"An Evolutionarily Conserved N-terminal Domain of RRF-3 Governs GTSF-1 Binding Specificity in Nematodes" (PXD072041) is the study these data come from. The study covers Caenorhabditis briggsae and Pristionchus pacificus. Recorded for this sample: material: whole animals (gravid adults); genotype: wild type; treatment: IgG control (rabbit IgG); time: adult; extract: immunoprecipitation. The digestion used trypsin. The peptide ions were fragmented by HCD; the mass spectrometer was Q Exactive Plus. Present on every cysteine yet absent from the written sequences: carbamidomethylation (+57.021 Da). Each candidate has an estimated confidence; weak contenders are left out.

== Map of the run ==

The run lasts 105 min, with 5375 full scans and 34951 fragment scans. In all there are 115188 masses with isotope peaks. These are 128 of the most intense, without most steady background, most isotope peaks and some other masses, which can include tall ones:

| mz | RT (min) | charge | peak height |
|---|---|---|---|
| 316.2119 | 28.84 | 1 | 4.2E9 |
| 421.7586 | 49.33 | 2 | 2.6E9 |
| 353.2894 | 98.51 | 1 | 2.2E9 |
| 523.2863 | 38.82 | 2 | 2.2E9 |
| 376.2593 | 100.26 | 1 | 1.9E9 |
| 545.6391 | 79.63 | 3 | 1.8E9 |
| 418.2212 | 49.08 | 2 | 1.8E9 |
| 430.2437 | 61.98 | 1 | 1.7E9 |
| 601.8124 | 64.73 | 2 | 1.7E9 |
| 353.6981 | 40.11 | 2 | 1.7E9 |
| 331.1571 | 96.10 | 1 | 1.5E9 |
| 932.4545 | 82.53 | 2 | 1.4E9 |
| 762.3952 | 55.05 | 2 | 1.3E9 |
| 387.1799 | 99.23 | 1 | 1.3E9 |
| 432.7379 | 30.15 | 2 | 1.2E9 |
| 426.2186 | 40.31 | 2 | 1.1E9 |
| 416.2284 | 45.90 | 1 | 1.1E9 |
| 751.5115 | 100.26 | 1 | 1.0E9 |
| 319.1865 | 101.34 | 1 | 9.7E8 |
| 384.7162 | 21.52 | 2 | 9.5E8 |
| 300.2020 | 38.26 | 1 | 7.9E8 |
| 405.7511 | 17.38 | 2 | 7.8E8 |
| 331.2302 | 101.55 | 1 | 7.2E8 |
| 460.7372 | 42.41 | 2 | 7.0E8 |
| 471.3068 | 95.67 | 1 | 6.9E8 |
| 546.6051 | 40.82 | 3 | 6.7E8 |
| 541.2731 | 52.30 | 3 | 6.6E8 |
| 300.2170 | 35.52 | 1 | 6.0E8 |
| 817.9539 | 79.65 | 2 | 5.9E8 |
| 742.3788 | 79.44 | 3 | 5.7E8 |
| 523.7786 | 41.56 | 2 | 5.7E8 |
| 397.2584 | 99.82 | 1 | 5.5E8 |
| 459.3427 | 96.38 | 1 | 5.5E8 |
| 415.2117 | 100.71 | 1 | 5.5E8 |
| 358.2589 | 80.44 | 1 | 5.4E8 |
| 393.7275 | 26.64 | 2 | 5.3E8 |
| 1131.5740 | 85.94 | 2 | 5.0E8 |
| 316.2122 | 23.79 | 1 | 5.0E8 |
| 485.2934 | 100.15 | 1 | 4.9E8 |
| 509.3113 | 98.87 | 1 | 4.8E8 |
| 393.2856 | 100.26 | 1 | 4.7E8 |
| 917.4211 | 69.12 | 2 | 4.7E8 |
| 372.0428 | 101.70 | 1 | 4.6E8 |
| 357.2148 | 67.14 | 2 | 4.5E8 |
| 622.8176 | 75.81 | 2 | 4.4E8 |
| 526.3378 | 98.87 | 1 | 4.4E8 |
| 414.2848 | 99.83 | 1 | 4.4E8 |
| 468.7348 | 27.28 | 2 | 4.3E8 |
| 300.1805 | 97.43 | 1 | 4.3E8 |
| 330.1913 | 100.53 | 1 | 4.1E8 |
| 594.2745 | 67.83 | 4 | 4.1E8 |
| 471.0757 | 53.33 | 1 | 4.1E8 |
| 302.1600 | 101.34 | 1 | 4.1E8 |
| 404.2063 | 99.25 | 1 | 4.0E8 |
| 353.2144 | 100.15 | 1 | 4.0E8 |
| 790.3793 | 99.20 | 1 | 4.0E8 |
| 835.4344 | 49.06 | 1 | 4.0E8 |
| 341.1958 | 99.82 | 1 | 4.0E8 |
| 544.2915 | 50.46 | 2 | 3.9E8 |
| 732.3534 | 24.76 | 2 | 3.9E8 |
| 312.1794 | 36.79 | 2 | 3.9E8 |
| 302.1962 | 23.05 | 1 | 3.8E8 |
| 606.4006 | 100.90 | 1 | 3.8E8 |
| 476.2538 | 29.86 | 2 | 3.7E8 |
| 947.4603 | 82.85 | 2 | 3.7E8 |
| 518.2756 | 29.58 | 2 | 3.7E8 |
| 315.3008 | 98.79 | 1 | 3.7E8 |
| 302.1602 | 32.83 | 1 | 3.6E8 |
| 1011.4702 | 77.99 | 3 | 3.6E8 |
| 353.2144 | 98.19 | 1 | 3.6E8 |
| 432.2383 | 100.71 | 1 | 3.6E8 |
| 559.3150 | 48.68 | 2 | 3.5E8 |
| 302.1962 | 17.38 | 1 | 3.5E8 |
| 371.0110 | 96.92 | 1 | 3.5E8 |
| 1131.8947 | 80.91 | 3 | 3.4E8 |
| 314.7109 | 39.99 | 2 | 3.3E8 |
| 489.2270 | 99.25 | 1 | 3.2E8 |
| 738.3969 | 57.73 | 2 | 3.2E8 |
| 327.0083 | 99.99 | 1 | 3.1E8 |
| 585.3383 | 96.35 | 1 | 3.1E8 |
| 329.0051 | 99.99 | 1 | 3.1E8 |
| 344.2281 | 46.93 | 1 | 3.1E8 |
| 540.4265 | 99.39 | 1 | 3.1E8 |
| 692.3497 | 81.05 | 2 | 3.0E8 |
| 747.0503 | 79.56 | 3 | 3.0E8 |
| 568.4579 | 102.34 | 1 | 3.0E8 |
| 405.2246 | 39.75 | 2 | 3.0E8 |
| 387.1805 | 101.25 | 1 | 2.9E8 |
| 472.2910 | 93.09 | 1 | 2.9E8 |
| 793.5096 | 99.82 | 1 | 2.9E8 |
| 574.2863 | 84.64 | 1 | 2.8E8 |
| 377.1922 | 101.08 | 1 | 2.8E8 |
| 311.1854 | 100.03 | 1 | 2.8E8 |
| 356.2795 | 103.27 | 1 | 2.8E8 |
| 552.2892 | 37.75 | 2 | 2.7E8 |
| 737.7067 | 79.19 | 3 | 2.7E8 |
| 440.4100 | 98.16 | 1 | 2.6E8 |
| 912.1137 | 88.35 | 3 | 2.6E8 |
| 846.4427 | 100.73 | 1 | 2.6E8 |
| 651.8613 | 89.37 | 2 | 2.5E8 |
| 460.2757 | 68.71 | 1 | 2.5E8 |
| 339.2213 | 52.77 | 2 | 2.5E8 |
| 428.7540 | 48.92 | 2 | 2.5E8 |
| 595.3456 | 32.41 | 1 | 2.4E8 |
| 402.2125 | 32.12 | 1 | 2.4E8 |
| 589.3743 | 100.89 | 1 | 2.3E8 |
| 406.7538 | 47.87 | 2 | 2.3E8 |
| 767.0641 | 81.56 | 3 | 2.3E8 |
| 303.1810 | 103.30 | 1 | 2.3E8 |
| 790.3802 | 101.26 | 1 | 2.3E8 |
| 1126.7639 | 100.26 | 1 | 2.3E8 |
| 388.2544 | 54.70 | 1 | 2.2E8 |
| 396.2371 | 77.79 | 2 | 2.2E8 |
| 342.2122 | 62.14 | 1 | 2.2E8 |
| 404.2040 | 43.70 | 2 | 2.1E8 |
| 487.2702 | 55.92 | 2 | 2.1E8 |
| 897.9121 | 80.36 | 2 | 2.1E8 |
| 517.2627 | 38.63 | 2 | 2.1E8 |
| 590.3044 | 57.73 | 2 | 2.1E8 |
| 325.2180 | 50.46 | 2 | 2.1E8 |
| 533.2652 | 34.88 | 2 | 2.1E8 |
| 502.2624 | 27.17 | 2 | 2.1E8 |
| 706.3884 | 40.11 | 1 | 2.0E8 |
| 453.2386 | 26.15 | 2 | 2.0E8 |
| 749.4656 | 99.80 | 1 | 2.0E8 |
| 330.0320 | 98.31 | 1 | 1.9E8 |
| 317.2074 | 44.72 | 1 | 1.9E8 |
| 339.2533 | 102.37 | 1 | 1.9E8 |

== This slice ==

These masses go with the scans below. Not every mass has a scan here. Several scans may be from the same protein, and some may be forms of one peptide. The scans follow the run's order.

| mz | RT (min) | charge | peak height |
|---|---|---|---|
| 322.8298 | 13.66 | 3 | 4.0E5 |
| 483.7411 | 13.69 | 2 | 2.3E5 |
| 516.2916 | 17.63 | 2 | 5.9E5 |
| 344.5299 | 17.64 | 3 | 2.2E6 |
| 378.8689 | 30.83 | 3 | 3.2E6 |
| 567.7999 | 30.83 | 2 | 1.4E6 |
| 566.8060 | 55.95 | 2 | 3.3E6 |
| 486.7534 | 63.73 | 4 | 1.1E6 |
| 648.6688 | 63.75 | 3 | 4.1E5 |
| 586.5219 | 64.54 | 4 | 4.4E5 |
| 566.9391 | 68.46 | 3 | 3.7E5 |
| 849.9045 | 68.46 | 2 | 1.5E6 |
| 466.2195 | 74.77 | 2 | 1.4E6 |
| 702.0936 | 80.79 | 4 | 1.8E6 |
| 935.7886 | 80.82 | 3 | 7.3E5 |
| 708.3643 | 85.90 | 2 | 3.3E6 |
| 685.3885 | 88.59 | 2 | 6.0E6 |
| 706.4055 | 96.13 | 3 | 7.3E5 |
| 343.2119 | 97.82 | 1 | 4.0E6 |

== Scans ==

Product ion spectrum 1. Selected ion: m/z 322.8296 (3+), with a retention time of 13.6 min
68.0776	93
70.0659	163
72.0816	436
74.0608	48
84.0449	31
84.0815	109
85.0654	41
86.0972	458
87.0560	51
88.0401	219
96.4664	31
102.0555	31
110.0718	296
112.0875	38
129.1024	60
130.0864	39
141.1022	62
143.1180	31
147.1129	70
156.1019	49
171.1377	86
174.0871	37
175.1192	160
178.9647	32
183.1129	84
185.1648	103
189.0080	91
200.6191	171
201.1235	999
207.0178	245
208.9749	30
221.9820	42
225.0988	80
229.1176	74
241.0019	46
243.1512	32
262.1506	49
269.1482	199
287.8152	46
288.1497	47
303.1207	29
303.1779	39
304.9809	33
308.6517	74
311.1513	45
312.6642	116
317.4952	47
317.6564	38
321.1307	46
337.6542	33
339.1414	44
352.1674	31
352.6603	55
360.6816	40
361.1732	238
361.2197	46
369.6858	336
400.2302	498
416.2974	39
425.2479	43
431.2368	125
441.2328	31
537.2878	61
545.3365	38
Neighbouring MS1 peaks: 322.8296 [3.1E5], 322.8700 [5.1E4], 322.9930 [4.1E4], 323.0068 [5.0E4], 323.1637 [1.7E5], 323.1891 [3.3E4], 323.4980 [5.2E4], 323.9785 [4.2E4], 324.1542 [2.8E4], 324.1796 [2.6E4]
Fragment ions:
70.0659  imm P
84.0449  imm Q-NH3
86.0972  imm L/I
87.0560  imm N
88.0401  a1
110.0718  imm H
112.0875  imm R-NH3
175.1192  y1
200.6191  y3 2+
201.1235  a2
225.0988  SH internal
229.1176  b2
269.1482  y4 2+
303.1779  y2
312.6642  y5 2+
321.1307  NSH-H2O internal
339.1414  NSH internal
360.6816  y6-H2O 2+
361.1732  y6-NH3 2+
369.6858  y6 2+
400.2302  y3
537.2878  y4
Putative IDs:
#1 DLNSHPQR (99%)

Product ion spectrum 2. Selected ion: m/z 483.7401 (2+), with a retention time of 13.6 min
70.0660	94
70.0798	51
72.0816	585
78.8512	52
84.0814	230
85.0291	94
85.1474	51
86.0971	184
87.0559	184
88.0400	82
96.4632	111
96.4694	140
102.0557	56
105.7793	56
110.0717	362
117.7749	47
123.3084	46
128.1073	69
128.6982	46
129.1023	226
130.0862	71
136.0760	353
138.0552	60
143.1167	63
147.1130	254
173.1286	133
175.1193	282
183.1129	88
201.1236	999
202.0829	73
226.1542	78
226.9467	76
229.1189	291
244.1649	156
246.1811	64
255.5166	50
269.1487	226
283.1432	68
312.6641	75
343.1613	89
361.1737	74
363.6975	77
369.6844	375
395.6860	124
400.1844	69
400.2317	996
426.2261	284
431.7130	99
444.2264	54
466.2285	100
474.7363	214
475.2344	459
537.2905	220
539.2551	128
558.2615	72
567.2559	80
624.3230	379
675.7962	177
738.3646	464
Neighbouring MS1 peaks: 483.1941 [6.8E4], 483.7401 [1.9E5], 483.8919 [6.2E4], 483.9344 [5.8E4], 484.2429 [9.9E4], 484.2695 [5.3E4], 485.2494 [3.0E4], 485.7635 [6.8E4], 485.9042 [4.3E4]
The same neutral mass as scan 1, at another charge and at about the same time. Shared peaks include that scan's b2, y1, y3, y4, y4 2+, y5 2+ and y6 2+.
Fragment ions:
70.0660  imm P
86.0971  imm L/I
87.0559  imm N
88.0400  a1
110.0717  imm H
175.1193  y1
201.1236  a2
202.0829  NS internal
229.1189  b2
269.1487  y4 2+
312.6641  y5 2+
343.1613  b3
361.1737  y6-NH3 2+
369.6844  y6 2+
400.2317  y3
426.2261  y7 2+
474.7363  p-H2O 2+
537.2905  y4
539.2551  a5
567.2559  b5
624.3230  y5
738.3646  y6
Putative IDs:
#1 DLNSHPQR (98%)

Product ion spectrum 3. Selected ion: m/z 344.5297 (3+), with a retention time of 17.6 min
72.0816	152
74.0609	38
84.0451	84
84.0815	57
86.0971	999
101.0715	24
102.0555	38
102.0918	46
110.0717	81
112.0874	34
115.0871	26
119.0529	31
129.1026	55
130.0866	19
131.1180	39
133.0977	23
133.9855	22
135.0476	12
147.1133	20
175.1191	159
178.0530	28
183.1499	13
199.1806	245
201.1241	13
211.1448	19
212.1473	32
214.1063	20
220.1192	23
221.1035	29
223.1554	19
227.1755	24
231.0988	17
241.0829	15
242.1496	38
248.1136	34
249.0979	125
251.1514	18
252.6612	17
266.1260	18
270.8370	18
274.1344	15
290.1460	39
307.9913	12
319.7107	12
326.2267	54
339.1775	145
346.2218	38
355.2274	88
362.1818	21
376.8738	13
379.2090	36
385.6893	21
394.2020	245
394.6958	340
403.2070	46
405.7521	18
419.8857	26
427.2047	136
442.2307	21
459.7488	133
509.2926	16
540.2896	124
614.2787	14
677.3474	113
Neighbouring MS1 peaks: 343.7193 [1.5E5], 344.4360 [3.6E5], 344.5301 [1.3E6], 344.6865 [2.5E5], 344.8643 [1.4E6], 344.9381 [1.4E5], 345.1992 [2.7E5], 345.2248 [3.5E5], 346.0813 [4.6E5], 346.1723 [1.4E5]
Fragment ions:
84.0451  imm Q-NH3
86.0971  imm L/I
101.0715  imm Q
110.0717  imm H
112.0874  imm R-NH3
175.1191  y1
199.1806  a2
214.1063  y3 2+
223.1554  HI-CO internal
227.1755  b2
242.1496  IQ internal
251.1514  HI internal
266.1260  QH internal
290.1460  y2
339.1775  y5 2+
379.2090  IQH internal
394.2020  y6-H2O 2+
394.6958  y6-NH3 2+
403.2070  y6 2+
427.2047  y3
459.7488  y7 2+
540.2896  y4
677.3474  y5
Putative IDs:
#1 LIQHIHDR (99%)

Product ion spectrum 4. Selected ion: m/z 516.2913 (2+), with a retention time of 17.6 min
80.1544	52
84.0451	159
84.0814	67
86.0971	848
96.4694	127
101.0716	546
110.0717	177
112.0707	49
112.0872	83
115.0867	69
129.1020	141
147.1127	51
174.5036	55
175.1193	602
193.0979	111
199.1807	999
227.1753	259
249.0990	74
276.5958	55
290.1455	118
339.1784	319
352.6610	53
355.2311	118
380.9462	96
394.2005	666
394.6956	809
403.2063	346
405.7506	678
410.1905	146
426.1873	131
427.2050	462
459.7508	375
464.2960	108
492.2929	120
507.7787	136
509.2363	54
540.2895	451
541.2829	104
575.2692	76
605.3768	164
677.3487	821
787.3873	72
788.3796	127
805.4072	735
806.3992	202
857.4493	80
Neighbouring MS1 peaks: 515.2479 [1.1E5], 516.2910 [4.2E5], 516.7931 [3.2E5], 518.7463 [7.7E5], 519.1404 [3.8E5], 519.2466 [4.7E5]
Same neutral mass as scan 3, in a different charge state and at about the same time. Recurring here: scan 3's y1, y2, y3, y4, y5, y5 2+, y6 2+ and y7 2+.
Fragment ions:
84.0451  imm Q-NH3
86.0971  imm L/I
101.0716  imm Q
110.0717  imm H
112.0872  imm R-NH3
175.1193  y1
199.1807  a2
227.1753  b2
290.1455  y2
339.1784  y5 2+
355.2311  b3
394.2005  y6-H2O 2+
394.6956  y6-NH3 2+
403.2063  y6 2+
427.2050  y3
459.7508  y7 2+
464.2960  a4
492.2929  b4
507.7787  p-NH3 2+
540.2895  y4
605.3768  b5
677.3487  y5
788.3796  y6-NH3
805.4072  y6
Putative IDs:
#1 LIQHIHDR (99%)

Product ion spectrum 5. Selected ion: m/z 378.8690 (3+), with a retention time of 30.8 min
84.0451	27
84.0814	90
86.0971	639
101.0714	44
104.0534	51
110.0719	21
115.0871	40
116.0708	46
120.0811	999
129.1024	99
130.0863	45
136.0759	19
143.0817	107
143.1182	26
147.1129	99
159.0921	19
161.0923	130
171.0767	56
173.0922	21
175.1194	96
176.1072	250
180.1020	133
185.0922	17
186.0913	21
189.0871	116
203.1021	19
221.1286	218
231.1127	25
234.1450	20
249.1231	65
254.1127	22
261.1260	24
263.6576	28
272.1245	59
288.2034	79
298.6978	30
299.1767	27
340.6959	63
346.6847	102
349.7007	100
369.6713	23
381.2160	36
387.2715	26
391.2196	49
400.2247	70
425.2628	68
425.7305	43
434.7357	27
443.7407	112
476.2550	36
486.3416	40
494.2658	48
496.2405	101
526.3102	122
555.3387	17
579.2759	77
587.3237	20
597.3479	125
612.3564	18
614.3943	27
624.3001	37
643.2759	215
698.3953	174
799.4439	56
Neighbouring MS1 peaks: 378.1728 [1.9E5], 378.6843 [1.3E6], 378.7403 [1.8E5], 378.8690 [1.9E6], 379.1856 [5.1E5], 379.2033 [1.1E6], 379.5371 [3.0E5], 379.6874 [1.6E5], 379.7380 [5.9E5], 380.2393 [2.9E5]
Fragment ions:
86.0971  imm L/I
110.0719  imm H
120.0811  imm F
161.0923  TS-CO internal
171.0767  TS-H2O internal
173.0922  TA internal
175.1194  y1
185.0922  TT-H2O internal
189.0871  TS internal
203.1021  TT internal
221.1286  a2
231.1127  b2-H2O
249.1231  b2
263.6576  y4 2+
288.2034  y2
299.1767  y5 2+
340.6959  y6-H2O 2+
349.7007  y6 2+
391.2196  y7-H2O 2+
400.2247  y7 2+
425.2628  y3
434.7357  y8-H2O 2+
443.7407  y8 2+
494.2658  y9 2+
526.3102  y4
597.3479  y5
698.3953  y6
799.4439  y7
Putative IDs:
#1 FTSTTATHLR (99%)

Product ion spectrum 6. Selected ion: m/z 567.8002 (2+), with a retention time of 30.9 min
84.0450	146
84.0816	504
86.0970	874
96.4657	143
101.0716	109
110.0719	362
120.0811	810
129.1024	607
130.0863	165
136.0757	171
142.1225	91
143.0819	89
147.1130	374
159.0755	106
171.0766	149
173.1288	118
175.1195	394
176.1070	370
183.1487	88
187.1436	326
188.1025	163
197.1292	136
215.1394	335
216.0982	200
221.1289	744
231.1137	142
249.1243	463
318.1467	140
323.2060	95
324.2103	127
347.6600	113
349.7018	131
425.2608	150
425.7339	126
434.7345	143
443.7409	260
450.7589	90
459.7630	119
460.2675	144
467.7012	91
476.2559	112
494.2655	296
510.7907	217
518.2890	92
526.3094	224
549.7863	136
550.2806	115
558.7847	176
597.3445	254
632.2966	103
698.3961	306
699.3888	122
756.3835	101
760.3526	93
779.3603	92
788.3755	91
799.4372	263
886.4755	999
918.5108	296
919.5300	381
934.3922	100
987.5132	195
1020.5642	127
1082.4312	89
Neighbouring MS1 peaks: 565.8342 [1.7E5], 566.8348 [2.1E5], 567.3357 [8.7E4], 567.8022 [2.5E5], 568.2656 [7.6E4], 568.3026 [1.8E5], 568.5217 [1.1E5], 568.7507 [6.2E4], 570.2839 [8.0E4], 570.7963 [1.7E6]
The same neutral mass as scan 5, at another charge and at about the same time. Recurring here: scan 5's y3, y4, y5, y6, y6 2+, y7, y8 2+ and y9 2+.
Fragment ions:
86.0970  imm L/I
110.0719  imm H
120.0811  imm F
175.1195  y1
221.1289  a2
231.1137  b2-H2O
249.1243  b2
318.1467  b3-H2O
349.7018  y6 2+
425.2608  y3
434.7345  y8-H2O 2+
443.7409  y8 2+
494.2655  y9 2+
526.3094  y4
597.3445  y5
698.3961  y6
799.4372  y7
886.4755  y8
987.5132  y9
Putative IDs:
#1 FTSTTATHLR (99%)

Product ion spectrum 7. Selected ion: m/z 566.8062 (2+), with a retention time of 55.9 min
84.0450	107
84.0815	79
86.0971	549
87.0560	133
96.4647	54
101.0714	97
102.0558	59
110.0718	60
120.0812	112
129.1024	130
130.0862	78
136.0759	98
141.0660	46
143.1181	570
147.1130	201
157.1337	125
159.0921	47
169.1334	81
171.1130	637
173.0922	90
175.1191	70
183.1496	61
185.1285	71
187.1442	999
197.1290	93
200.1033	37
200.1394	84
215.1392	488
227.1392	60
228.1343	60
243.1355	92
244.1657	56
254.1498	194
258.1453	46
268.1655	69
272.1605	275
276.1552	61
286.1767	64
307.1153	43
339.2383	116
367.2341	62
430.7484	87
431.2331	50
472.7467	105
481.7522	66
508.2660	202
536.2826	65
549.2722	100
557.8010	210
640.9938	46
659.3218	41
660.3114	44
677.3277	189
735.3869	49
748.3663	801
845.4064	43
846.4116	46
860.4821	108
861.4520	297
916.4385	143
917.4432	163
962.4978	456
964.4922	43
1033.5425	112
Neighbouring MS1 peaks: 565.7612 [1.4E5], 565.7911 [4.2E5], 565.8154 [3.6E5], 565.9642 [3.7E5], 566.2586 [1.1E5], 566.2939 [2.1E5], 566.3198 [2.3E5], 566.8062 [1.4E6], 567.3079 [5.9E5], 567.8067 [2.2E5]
Fragment ions:
84.0450  imm E-H2O
84.0815  imm K-NH3
86.0971  imm L/I
101.0714  imm Q
102.0558  imm E
129.1024  y1-H2O
130.0862  y1-NH3
143.1181  a2
147.1130  y1
157.1337  LA-CO internal
171.1130  b2
173.0922  AT internal
185.1285  LA internal
187.1442  TL-CO internal
197.1290  TL-H2O internal
200.1033  AQ internal
215.1392  TL internal
243.1355  LE internal
244.1657  a3
254.1498  b3-H2O
258.1453  y2-H2O
268.1655  ATL-H2O internal
272.1605  b3
276.1552  y2
286.1767  ATL internal
367.2341  b4-H2O
431.2331  y7 2+
472.7467  y8-H2O 2+
481.7522  y8 2+
508.2660  y9-H2O 2+
549.2722  y4
557.8010  p-H2O 2+
659.3218  y5-H2O
677.3277  y5
748.3663  y6
861.4520  y7
962.4978  y8
1033.5425  y9
Putative IDs:
#1 VATLAQCLEK (99%)

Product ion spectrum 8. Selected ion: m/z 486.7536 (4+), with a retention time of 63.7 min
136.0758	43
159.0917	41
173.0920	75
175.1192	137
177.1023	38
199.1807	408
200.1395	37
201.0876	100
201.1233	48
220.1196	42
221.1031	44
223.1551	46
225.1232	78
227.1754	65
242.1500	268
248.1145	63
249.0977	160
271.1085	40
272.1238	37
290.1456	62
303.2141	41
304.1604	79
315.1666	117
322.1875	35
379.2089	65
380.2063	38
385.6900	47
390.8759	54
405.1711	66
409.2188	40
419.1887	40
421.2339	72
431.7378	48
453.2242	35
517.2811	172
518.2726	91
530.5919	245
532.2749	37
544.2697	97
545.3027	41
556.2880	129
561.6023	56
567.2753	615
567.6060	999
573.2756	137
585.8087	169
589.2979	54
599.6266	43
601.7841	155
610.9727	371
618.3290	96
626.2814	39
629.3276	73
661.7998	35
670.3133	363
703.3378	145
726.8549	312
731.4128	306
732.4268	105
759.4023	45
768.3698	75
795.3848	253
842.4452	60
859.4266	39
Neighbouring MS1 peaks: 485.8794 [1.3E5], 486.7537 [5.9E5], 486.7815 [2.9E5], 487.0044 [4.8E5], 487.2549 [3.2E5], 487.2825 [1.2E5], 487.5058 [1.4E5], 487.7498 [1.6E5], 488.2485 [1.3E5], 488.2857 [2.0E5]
Compared with scan 4, the neutral mass is about 912.42 Da heavier. The peaks in common include that scan's b2 and y1. Shifted by that mass, divided by the ion's charge: that scan's y5 2+ to 795.3848 (y12 2+ here).
Fragment ions:
136.0758  imm Y
175.1192  y1
199.1807  a2
227.1754  b2
322.1875  y2
379.2089  IQH internal
409.2188  y3
530.5919  y12 3+
544.2697  y8 2+
556.2880  y4
573.2756  y13 3+
601.7841  y9 2+
610.9727  y14 3+
661.7998  y10-NH3 2+
670.3133  y10 2+
726.8549  y11 2+
768.3698  y6
795.3848  y12 2+
Putative IDs:
#1 LIQHIHDRYPDFSFR (99%)

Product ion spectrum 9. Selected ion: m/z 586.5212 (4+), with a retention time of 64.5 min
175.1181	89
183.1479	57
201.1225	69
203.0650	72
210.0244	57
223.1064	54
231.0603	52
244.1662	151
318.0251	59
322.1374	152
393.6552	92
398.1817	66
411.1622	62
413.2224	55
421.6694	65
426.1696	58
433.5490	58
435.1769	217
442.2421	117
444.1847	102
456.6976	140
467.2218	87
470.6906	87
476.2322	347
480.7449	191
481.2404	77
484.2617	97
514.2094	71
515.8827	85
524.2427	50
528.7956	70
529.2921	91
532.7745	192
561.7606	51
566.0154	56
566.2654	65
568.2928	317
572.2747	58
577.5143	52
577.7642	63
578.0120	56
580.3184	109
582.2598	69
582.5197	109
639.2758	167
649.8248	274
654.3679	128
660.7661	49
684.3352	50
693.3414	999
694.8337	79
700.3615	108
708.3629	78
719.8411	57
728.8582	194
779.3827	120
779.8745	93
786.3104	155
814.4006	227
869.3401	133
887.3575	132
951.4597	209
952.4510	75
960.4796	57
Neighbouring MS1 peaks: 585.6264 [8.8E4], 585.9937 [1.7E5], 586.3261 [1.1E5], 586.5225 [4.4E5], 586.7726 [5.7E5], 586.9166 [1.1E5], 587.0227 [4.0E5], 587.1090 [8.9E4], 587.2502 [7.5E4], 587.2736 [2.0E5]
Fragment ions:
175.1181  y1
203.0650  b2
322.1374  ASY internal
393.6552  b7 2+
411.1622  b4
413.2224  y3
433.5490  y11 3+
435.1769  b8-H2O 2+
444.1847  b8 2+
467.2218  y8-H2O 2+
470.6906  b9-H2O 2+
476.2322  y8 2+
484.2617  y4
514.2094  b10-H2O 2+
524.2427  b5
532.7745  y9 2+
568.2928  y10 2+
580.3184  y5-NH3
582.2598  p-NH3 4+
639.2758  b6
649.8248  y11 2+
654.3679  y6
684.3352  y12-H2O 2+
693.3414  y12 2+
728.8582  y13 2+
779.3827  y14 2+
786.3104  b7
814.4006  y7
869.3401  b8-H2O
887.3575  b8
951.4597  y8
Putative IDs:
#1 DSAHLDM[Oxidation]TASYAIHCGIAHTR (99%)

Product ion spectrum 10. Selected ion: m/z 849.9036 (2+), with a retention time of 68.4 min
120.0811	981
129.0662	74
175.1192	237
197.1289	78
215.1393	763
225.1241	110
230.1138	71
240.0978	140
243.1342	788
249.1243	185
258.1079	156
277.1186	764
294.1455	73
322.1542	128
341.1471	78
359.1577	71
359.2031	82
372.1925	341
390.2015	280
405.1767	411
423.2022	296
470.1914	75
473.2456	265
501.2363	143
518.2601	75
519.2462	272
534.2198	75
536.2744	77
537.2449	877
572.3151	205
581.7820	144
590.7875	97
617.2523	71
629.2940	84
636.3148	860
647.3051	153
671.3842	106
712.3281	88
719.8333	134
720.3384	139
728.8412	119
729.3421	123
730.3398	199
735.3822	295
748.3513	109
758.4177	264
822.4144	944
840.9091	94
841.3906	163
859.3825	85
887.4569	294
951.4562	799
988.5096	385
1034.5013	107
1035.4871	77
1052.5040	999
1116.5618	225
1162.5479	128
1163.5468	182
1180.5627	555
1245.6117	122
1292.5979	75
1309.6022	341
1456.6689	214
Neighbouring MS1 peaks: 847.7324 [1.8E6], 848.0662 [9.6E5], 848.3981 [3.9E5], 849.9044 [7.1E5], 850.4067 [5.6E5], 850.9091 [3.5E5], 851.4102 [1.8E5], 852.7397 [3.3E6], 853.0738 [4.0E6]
Fragment ions:
120.0811  imm F
175.1192  y1
215.1393  a2
225.1241  b2-H2O
230.1138  QT internal
240.0978  EQ-H2O internal
243.1342  b2
249.1243  FE-CO internal
258.1079  EQ internal
277.1186  FE internal
322.1542  y2
341.1471  EQT-H2O internal
359.1577  EQT internal
359.2031  y3-CH4SO
372.1925  b3-H2O
390.2015  b3
405.1767  FEQ internal
423.2022  y3
473.2456  y4-CH4SO
501.2363  b4-H2O
518.2601  IFEQ internal
519.2462  b4
537.2449  y4
572.3151  y5-CH4SO
581.7820  y10-H2O 2+
590.7875  y10 2+
629.2940  b5-H2O
636.3148  y5
647.3051  b5
671.3842  y6-CH4SO
719.8333  y12-H2O 2+
720.3384  y12-H2O 2+ isotope
728.8412  y12 2+
729.3421  y12 2+ isotope
730.3398  b6-H2O
735.3822  y6
748.3513  b6
758.4177  y7-CH4SO
822.4144  y7
841.3906  p-NH3 2+
859.3825  b7-H2O
887.4569  y8-CH4SO
951.4562  y8
988.5096  y9-CH4SO
1034.5013  y9-H2O
1035.4871  y9-NH3
1052.5040  y9
1116.5618  y10-CH4SO
1163.5468  y10-NH3
1180.5627  y10
1245.6117  y11-CH4SO
1309.6022  y11
1456.6689  y12
Putative IDs:
#1 EIFEQTESVVNTM[Oxidation]R (99%)

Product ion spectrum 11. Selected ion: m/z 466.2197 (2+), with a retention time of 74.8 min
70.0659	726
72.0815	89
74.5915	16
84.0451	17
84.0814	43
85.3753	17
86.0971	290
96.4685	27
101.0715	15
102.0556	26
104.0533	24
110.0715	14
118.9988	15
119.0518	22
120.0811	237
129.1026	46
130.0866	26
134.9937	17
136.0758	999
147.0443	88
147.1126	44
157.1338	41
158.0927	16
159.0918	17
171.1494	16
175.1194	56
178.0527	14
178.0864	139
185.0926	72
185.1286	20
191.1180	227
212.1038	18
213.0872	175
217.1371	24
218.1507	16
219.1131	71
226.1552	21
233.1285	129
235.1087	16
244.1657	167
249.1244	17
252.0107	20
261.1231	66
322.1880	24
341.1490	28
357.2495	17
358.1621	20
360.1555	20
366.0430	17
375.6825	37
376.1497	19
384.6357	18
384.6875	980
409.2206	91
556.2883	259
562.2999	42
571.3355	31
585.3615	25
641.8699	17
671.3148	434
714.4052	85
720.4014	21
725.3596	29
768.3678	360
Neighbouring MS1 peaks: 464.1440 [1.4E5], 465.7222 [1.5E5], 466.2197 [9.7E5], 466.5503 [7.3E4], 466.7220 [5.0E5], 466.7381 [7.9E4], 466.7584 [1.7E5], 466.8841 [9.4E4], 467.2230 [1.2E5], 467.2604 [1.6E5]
Against scan 8, the neutral mass is about 1012.56 Da lighter. Recurring here: that scan's y1, y2, y3, y4 and y6.
Fragment ions:
70.0659  imm P
120.0811  imm F
136.0758  imm Y
158.0927  y1-NH3
175.1194  y1
185.0926  PD-CO internal
213.0872  PD internal
233.1285  a2
235.1087  FS internal
261.1231  b2
322.1880  y2
360.1555  PDF internal
375.6825  y6-H2O 2+
376.1497  b3
384.6875  y6 2+
409.2206  y3
556.2883  y4
671.3148  y5
768.3678  y6
Putative IDs:
#1 YPDFSFR (99%)

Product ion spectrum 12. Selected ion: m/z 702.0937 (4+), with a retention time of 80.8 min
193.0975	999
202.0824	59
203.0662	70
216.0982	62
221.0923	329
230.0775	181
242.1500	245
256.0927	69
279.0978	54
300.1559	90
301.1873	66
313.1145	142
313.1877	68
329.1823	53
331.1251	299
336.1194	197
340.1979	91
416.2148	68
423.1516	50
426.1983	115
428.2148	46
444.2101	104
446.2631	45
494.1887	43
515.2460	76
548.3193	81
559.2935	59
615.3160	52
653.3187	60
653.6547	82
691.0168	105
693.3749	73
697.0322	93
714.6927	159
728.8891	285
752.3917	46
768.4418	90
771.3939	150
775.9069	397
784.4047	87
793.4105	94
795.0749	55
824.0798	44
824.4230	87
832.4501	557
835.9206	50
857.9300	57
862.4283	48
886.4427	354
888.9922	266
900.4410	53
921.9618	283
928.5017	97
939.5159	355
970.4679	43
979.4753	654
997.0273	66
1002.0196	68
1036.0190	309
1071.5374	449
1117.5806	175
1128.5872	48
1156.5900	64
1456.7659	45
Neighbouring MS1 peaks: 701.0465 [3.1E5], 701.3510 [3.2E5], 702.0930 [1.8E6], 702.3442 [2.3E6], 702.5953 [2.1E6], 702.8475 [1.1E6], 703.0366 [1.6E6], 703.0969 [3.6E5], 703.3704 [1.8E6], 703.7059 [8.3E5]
Fragment ions:
193.0975  a2
203.0662  DS internal
216.0982  SAG internal
221.0923  b2
242.1500  AGI internal
279.0978  YD internal
300.1559  AID internal
313.1877  AGIA internal
329.1823  SAGI internal
331.1251  DSAG internal
336.1194  b3
340.1979  PNK internal
423.1516  b4
494.1887  b5
559.2935  y9 2+
653.3187  y17 3+
653.6547  y17 3+ isotope
691.0168  y18 3+
714.6927  y19 3+
728.8891  y12 2+
752.3917  y20 3+
768.4418  y6
771.3939  y21 3+
784.4047  y13-H2O 2+
793.4105  y13 2+
795.0749  y22 3+
824.0798  y23 3+
857.9300  y14 2+
862.4283  y24 3+
886.4427  y15 2+
921.9618  y16 2+
970.4679  y17-H2O 2+
979.4753  y17 2+
1036.0190  y18 2+
1071.5374  y19 2+
1117.5806  y9
1156.5900  y21 2+
1456.7659  y12
Putative IDs:
#1 GYDSAGIAIDAGEEPNKPHDSVFLFR (99%)

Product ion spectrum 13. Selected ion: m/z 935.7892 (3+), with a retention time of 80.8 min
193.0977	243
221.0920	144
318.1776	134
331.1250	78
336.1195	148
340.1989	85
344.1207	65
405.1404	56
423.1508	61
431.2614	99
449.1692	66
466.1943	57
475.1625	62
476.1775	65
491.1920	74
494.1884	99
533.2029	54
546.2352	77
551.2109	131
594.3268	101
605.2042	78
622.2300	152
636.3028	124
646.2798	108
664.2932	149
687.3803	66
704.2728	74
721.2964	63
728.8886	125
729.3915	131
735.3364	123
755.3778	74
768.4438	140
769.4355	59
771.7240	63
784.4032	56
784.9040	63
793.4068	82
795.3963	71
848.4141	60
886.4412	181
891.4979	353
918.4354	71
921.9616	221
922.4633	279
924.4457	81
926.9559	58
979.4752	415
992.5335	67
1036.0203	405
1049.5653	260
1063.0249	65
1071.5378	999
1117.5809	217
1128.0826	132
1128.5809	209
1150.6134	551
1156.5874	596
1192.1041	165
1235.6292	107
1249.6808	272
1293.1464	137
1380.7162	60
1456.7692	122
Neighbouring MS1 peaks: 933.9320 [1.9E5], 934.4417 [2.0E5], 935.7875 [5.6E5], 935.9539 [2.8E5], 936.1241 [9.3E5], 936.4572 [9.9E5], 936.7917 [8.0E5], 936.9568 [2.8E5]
The same neutral mass as scan 12, at another charge and at about the same time. Recurring here: that scan's y12 2+, y13 2+, y15 2+, y16 2+, y17 2+, y18 2+, y19 2+ and y21 2+.
Fragment ions:
193.0977  a2
221.0920  b2
331.1250  DSAG internal
336.1195  b3
340.1989  PNK internal
405.1404  b4-H2O
423.1508  b4
466.1943  a5
476.1775  b5-H2O
494.1884  b5
533.2029  b6-H2O
551.2109  b6
636.3028  a7
646.2798  b7-H2O
664.2932  b7
728.8886  y12 2+
729.3915  y12 2+ isotope
735.3364  b8
768.4438  y6
784.4032  y13-H2O 2+
784.9040  y13-NH3 2+
793.4068  y13 2+
848.4141  b9
886.4412  y15 2+
921.9616  y16 2+
922.4633  y16 2+ isotope
979.4752  y17 2+
1036.0203  y18 2+
1063.0249  y19-NH3 2+
1071.5378  y19 2+
1117.5809  y9
1128.0826  y20 2+
1128.5809  y20 2+ isotope
1156.5874  y21 2+
1192.1041  y22 2+
1235.6292  y23 2+
1293.1464  y24 2+
1456.7692  y12
Putative IDs:
#1 GYDSAGIAIDAGEEPNKPHDSVFLFR (99%)

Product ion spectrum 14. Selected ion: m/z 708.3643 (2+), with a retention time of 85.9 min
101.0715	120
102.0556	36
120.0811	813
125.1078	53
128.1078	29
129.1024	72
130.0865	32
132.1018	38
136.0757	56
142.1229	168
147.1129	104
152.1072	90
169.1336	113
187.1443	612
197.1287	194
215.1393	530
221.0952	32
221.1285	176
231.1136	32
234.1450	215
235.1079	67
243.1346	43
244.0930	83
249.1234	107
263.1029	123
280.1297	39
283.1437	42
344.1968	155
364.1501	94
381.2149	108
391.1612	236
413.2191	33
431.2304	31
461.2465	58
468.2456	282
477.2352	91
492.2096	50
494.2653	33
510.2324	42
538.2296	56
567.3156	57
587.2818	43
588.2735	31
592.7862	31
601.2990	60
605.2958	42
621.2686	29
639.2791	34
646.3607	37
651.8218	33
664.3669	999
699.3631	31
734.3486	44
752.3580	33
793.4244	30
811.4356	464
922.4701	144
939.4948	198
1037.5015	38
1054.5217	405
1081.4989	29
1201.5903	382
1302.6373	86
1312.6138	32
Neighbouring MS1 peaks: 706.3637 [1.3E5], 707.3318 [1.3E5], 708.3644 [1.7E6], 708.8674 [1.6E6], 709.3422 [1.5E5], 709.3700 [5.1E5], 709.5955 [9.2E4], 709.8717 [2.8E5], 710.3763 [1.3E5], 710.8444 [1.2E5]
Fragment ions:
101.0715  imm Q
120.0811  imm F
129.1024  y1-H2O
130.0865  y1-NH3
147.1129  y1
187.1443  a2
197.1287  b2-H2O
215.1393  b2
221.1285  TF-CO internal
231.1136  TF-H2O internal
234.1450  y2
235.1079  SF internal
244.0930  DQ internal
249.1234  TF internal
263.1029  FD internal
344.1968  b3-H2O
364.1501  TFD internal
381.2149  y3
391.1612  FDQ internal
431.2304  FPVS internal
461.2465  y8-H2O 2+
468.2456  y4
477.2352  b4
492.2096  TFDQ internal
538.2296  FDQF internal
567.3156  y5
587.2818  b5-H2O
592.7862  y10-NH3 2+
601.2990  y10 2+
605.2958  b5
646.3607  y6-H2O
651.8218  y11 2+
664.3669  y6
699.3631  p-H2O 2+
734.3486  b6-H2O
752.3580  b6
793.4244  y7-H2O
811.4356  y7
922.4701  y8-NH3
939.4948  y8
1037.5015  y9-NH3
1054.5217  y9
1201.5903  y10
1302.6373  y11
Putative IDs:
#1 LTFDQFPVSFSK (99%)

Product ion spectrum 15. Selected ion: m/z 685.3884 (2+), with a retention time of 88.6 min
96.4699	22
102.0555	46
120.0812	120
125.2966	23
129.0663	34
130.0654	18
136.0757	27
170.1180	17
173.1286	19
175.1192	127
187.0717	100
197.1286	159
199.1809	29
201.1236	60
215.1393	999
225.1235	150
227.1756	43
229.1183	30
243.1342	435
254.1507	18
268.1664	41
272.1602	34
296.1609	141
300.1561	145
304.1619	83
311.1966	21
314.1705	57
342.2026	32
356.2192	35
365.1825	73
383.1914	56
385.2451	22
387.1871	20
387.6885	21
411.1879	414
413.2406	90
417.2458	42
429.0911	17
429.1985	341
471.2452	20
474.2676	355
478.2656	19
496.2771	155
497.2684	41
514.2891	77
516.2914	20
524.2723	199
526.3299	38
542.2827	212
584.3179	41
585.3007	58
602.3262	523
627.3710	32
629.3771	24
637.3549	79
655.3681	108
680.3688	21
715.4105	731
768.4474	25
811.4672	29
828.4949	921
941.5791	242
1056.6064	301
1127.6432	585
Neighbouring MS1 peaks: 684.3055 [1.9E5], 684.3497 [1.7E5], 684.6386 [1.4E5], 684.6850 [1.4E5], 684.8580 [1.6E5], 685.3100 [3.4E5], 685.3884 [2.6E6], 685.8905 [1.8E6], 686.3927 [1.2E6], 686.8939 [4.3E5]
Fragment ions:
102.0555  a1
175.1192  y1
187.0717  AD internal
199.1809  IL-CO internal
201.1236  DI-CO internal
215.1393  a2
225.1235  b2-H2O
227.1756  IL internal
229.1183  DI internal
243.1342  b2
296.1609  b3-H2O
300.1561  IAD internal
304.1619  y2
314.1705  b3
342.2026  DIL internal
411.1879  b4-H2O
413.2406  IADI internal
417.2458  y3
429.1985  b4
474.2676  y4
514.2891  a5
524.2723  b5-H2O
542.2827  b5
584.3179  y5-H2O
585.3007  y5-NH3
602.3262  y5
627.3710  a6
637.3549  b6-H2O
655.3681  b6
715.4105  y6
768.4474  b7
811.4672  y7-NH3
828.4949  y7
941.5791  y8
1056.6064  y9
1127.6432  y10
Putative IDs:
#1 EIADILIQGLER (99%)

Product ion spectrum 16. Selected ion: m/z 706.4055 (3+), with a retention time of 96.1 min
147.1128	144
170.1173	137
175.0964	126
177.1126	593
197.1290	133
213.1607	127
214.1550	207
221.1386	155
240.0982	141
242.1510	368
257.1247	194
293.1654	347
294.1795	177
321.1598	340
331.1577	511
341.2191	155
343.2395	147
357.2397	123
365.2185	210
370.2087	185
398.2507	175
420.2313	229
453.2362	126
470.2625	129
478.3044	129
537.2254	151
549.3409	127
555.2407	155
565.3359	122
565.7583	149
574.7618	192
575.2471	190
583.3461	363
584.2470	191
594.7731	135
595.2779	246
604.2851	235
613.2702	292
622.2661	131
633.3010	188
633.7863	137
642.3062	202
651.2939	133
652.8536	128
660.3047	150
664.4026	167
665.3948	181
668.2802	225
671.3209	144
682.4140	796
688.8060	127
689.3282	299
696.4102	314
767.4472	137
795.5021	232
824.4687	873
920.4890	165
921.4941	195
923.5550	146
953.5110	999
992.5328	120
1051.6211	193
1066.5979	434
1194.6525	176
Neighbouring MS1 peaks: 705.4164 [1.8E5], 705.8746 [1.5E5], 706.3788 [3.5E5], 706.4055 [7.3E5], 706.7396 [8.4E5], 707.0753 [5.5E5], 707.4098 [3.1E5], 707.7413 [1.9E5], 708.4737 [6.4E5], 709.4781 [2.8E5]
Fragment ions:
147.1128  y1
213.1607  LV internal
214.1550  a2
242.1510  b2
257.1247  QQ internal
294.1795  y2
341.2191  b3
365.2185  y3
370.2087  IQQ internal
453.2362  b4-NH3
470.2625  b4
478.3044  y4
549.3409  y5
565.3359  b5-H2O
583.3461  b5
652.8536  y12-H2O 2+
664.4026  b6-H2O
665.3948  b6-NH3
682.4140  b6
696.4102  y6
767.4472  y7
795.5021  b7
824.4687  y8
923.5550  b8
953.5110  y9
1051.6211  b9
1066.5979  y10
1194.6525  y11
Putative IDs:
#1 QLVEIVIQQLEGAFALAFK (99%)

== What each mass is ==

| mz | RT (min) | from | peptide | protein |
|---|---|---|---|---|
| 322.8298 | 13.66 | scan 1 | DLNSHPQR | glutamine--fructose-6-phosphate transaminase (isomerizing) (A0A2A6CML9) |
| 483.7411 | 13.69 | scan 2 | DLNSHPQR | glutamine--fructose-6-phosphate transaminase (isomerizing) (A0A2A6CML9) |
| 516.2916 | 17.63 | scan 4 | LIQHIHDR | glutamine--fructose-6-phosphate transaminase (isomerizing) (A0A2A6CML9) |
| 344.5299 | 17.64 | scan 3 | LIQHIHDR | glutamine--fructose-6-phosphate transaminase (isomerizing) (A0A2A6CML9) |
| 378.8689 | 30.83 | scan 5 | FTSTTATHLR | glutamine--fructose-6-phosphate transaminase (isomerizing) (A0A2A6CML9) |
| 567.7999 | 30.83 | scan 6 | FTSTTATHLR | glutamine--fructose-6-phosphate transaminase (isomerizing) (A0A2A6CML9) |
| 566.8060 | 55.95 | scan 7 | VATLAQCLEK | glutamine--fructose-6-phosphate transaminase (isomerizing) (A0A2A6CML9) |
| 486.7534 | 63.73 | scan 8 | LIQHIHDRYPDFSFR | glutamine--fructose-6-phosphate transaminase (isomerizing) (A0A2A6CML9) |
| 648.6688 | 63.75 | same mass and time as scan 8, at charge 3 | LIQHIHDRYPDFSFR | glutamine--fructose-6-phosphate transaminase (isomerizing) (A0A2A6CML9) |
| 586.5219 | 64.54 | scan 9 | DSAHLDM[Oxidation]TASYAIHCGIAHTR | glutamine--fructose-6-phosphate transaminase (isomerizing) (A0A2A6CML9) |
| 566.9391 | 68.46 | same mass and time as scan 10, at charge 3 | EIFEQTESVVNTM[Oxidation]R | glutamine--fructose-6-phosphate transaminase (isomerizing) (A0A2A6CML9) |
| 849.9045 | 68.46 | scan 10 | EIFEQTESVVNTM[Oxidation]R | glutamine--fructose-6-phosphate transaminase (isomerizing) (A0A2A6CML9) |
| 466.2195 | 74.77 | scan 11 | YPDFSFR | glutamine--fructose-6-phosphate transaminase (isomerizing) (A0A2A6CML9) |
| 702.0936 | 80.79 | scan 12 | GYDSAGIAIDAGEEPNKPHDSVFLFR | glutamine--fructose-6-phosphate transaminase (isomerizing) (A0A2A6CML9) |
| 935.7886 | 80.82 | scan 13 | GYDSAGIAIDAGEEPNKPHDSVFLFR | glutamine--fructose-6-phosphate transaminase (isomerizing) (A0A2A6CML9) |
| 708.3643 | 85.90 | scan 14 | LTFDQFPVSFSK | glutamine--fructose-6-phosphate transaminase (isomerizing) (A0A2A6CML9) |
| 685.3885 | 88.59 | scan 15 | EIADILIQGLER | glutamine--fructose-6-phosphate transaminase (isomerizing) (A0A2A6CML9) |
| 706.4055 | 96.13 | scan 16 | QLVEIVIQQLEGAFALAFK | glutamine--fructose-6-phosphate transaminase (isomerizing) (A0A2A6CML9) |
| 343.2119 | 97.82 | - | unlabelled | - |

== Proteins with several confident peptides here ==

- Scans 1, 2, 3, 4, 5, 6, 7, 8, 9, 10, 11, 12, 13, 14, 15 and 16: 12 peptides of glutamine--fructose-6-phosphate transaminase (isomerizing) (WBGene00105940, A0A2A6CML9, Pristionchus pacificus). These scans cover residues 18-29, 34-59, 64-94, 103-110, 154-187, 215-226, 257-266 and 418-431 of its 771 residues.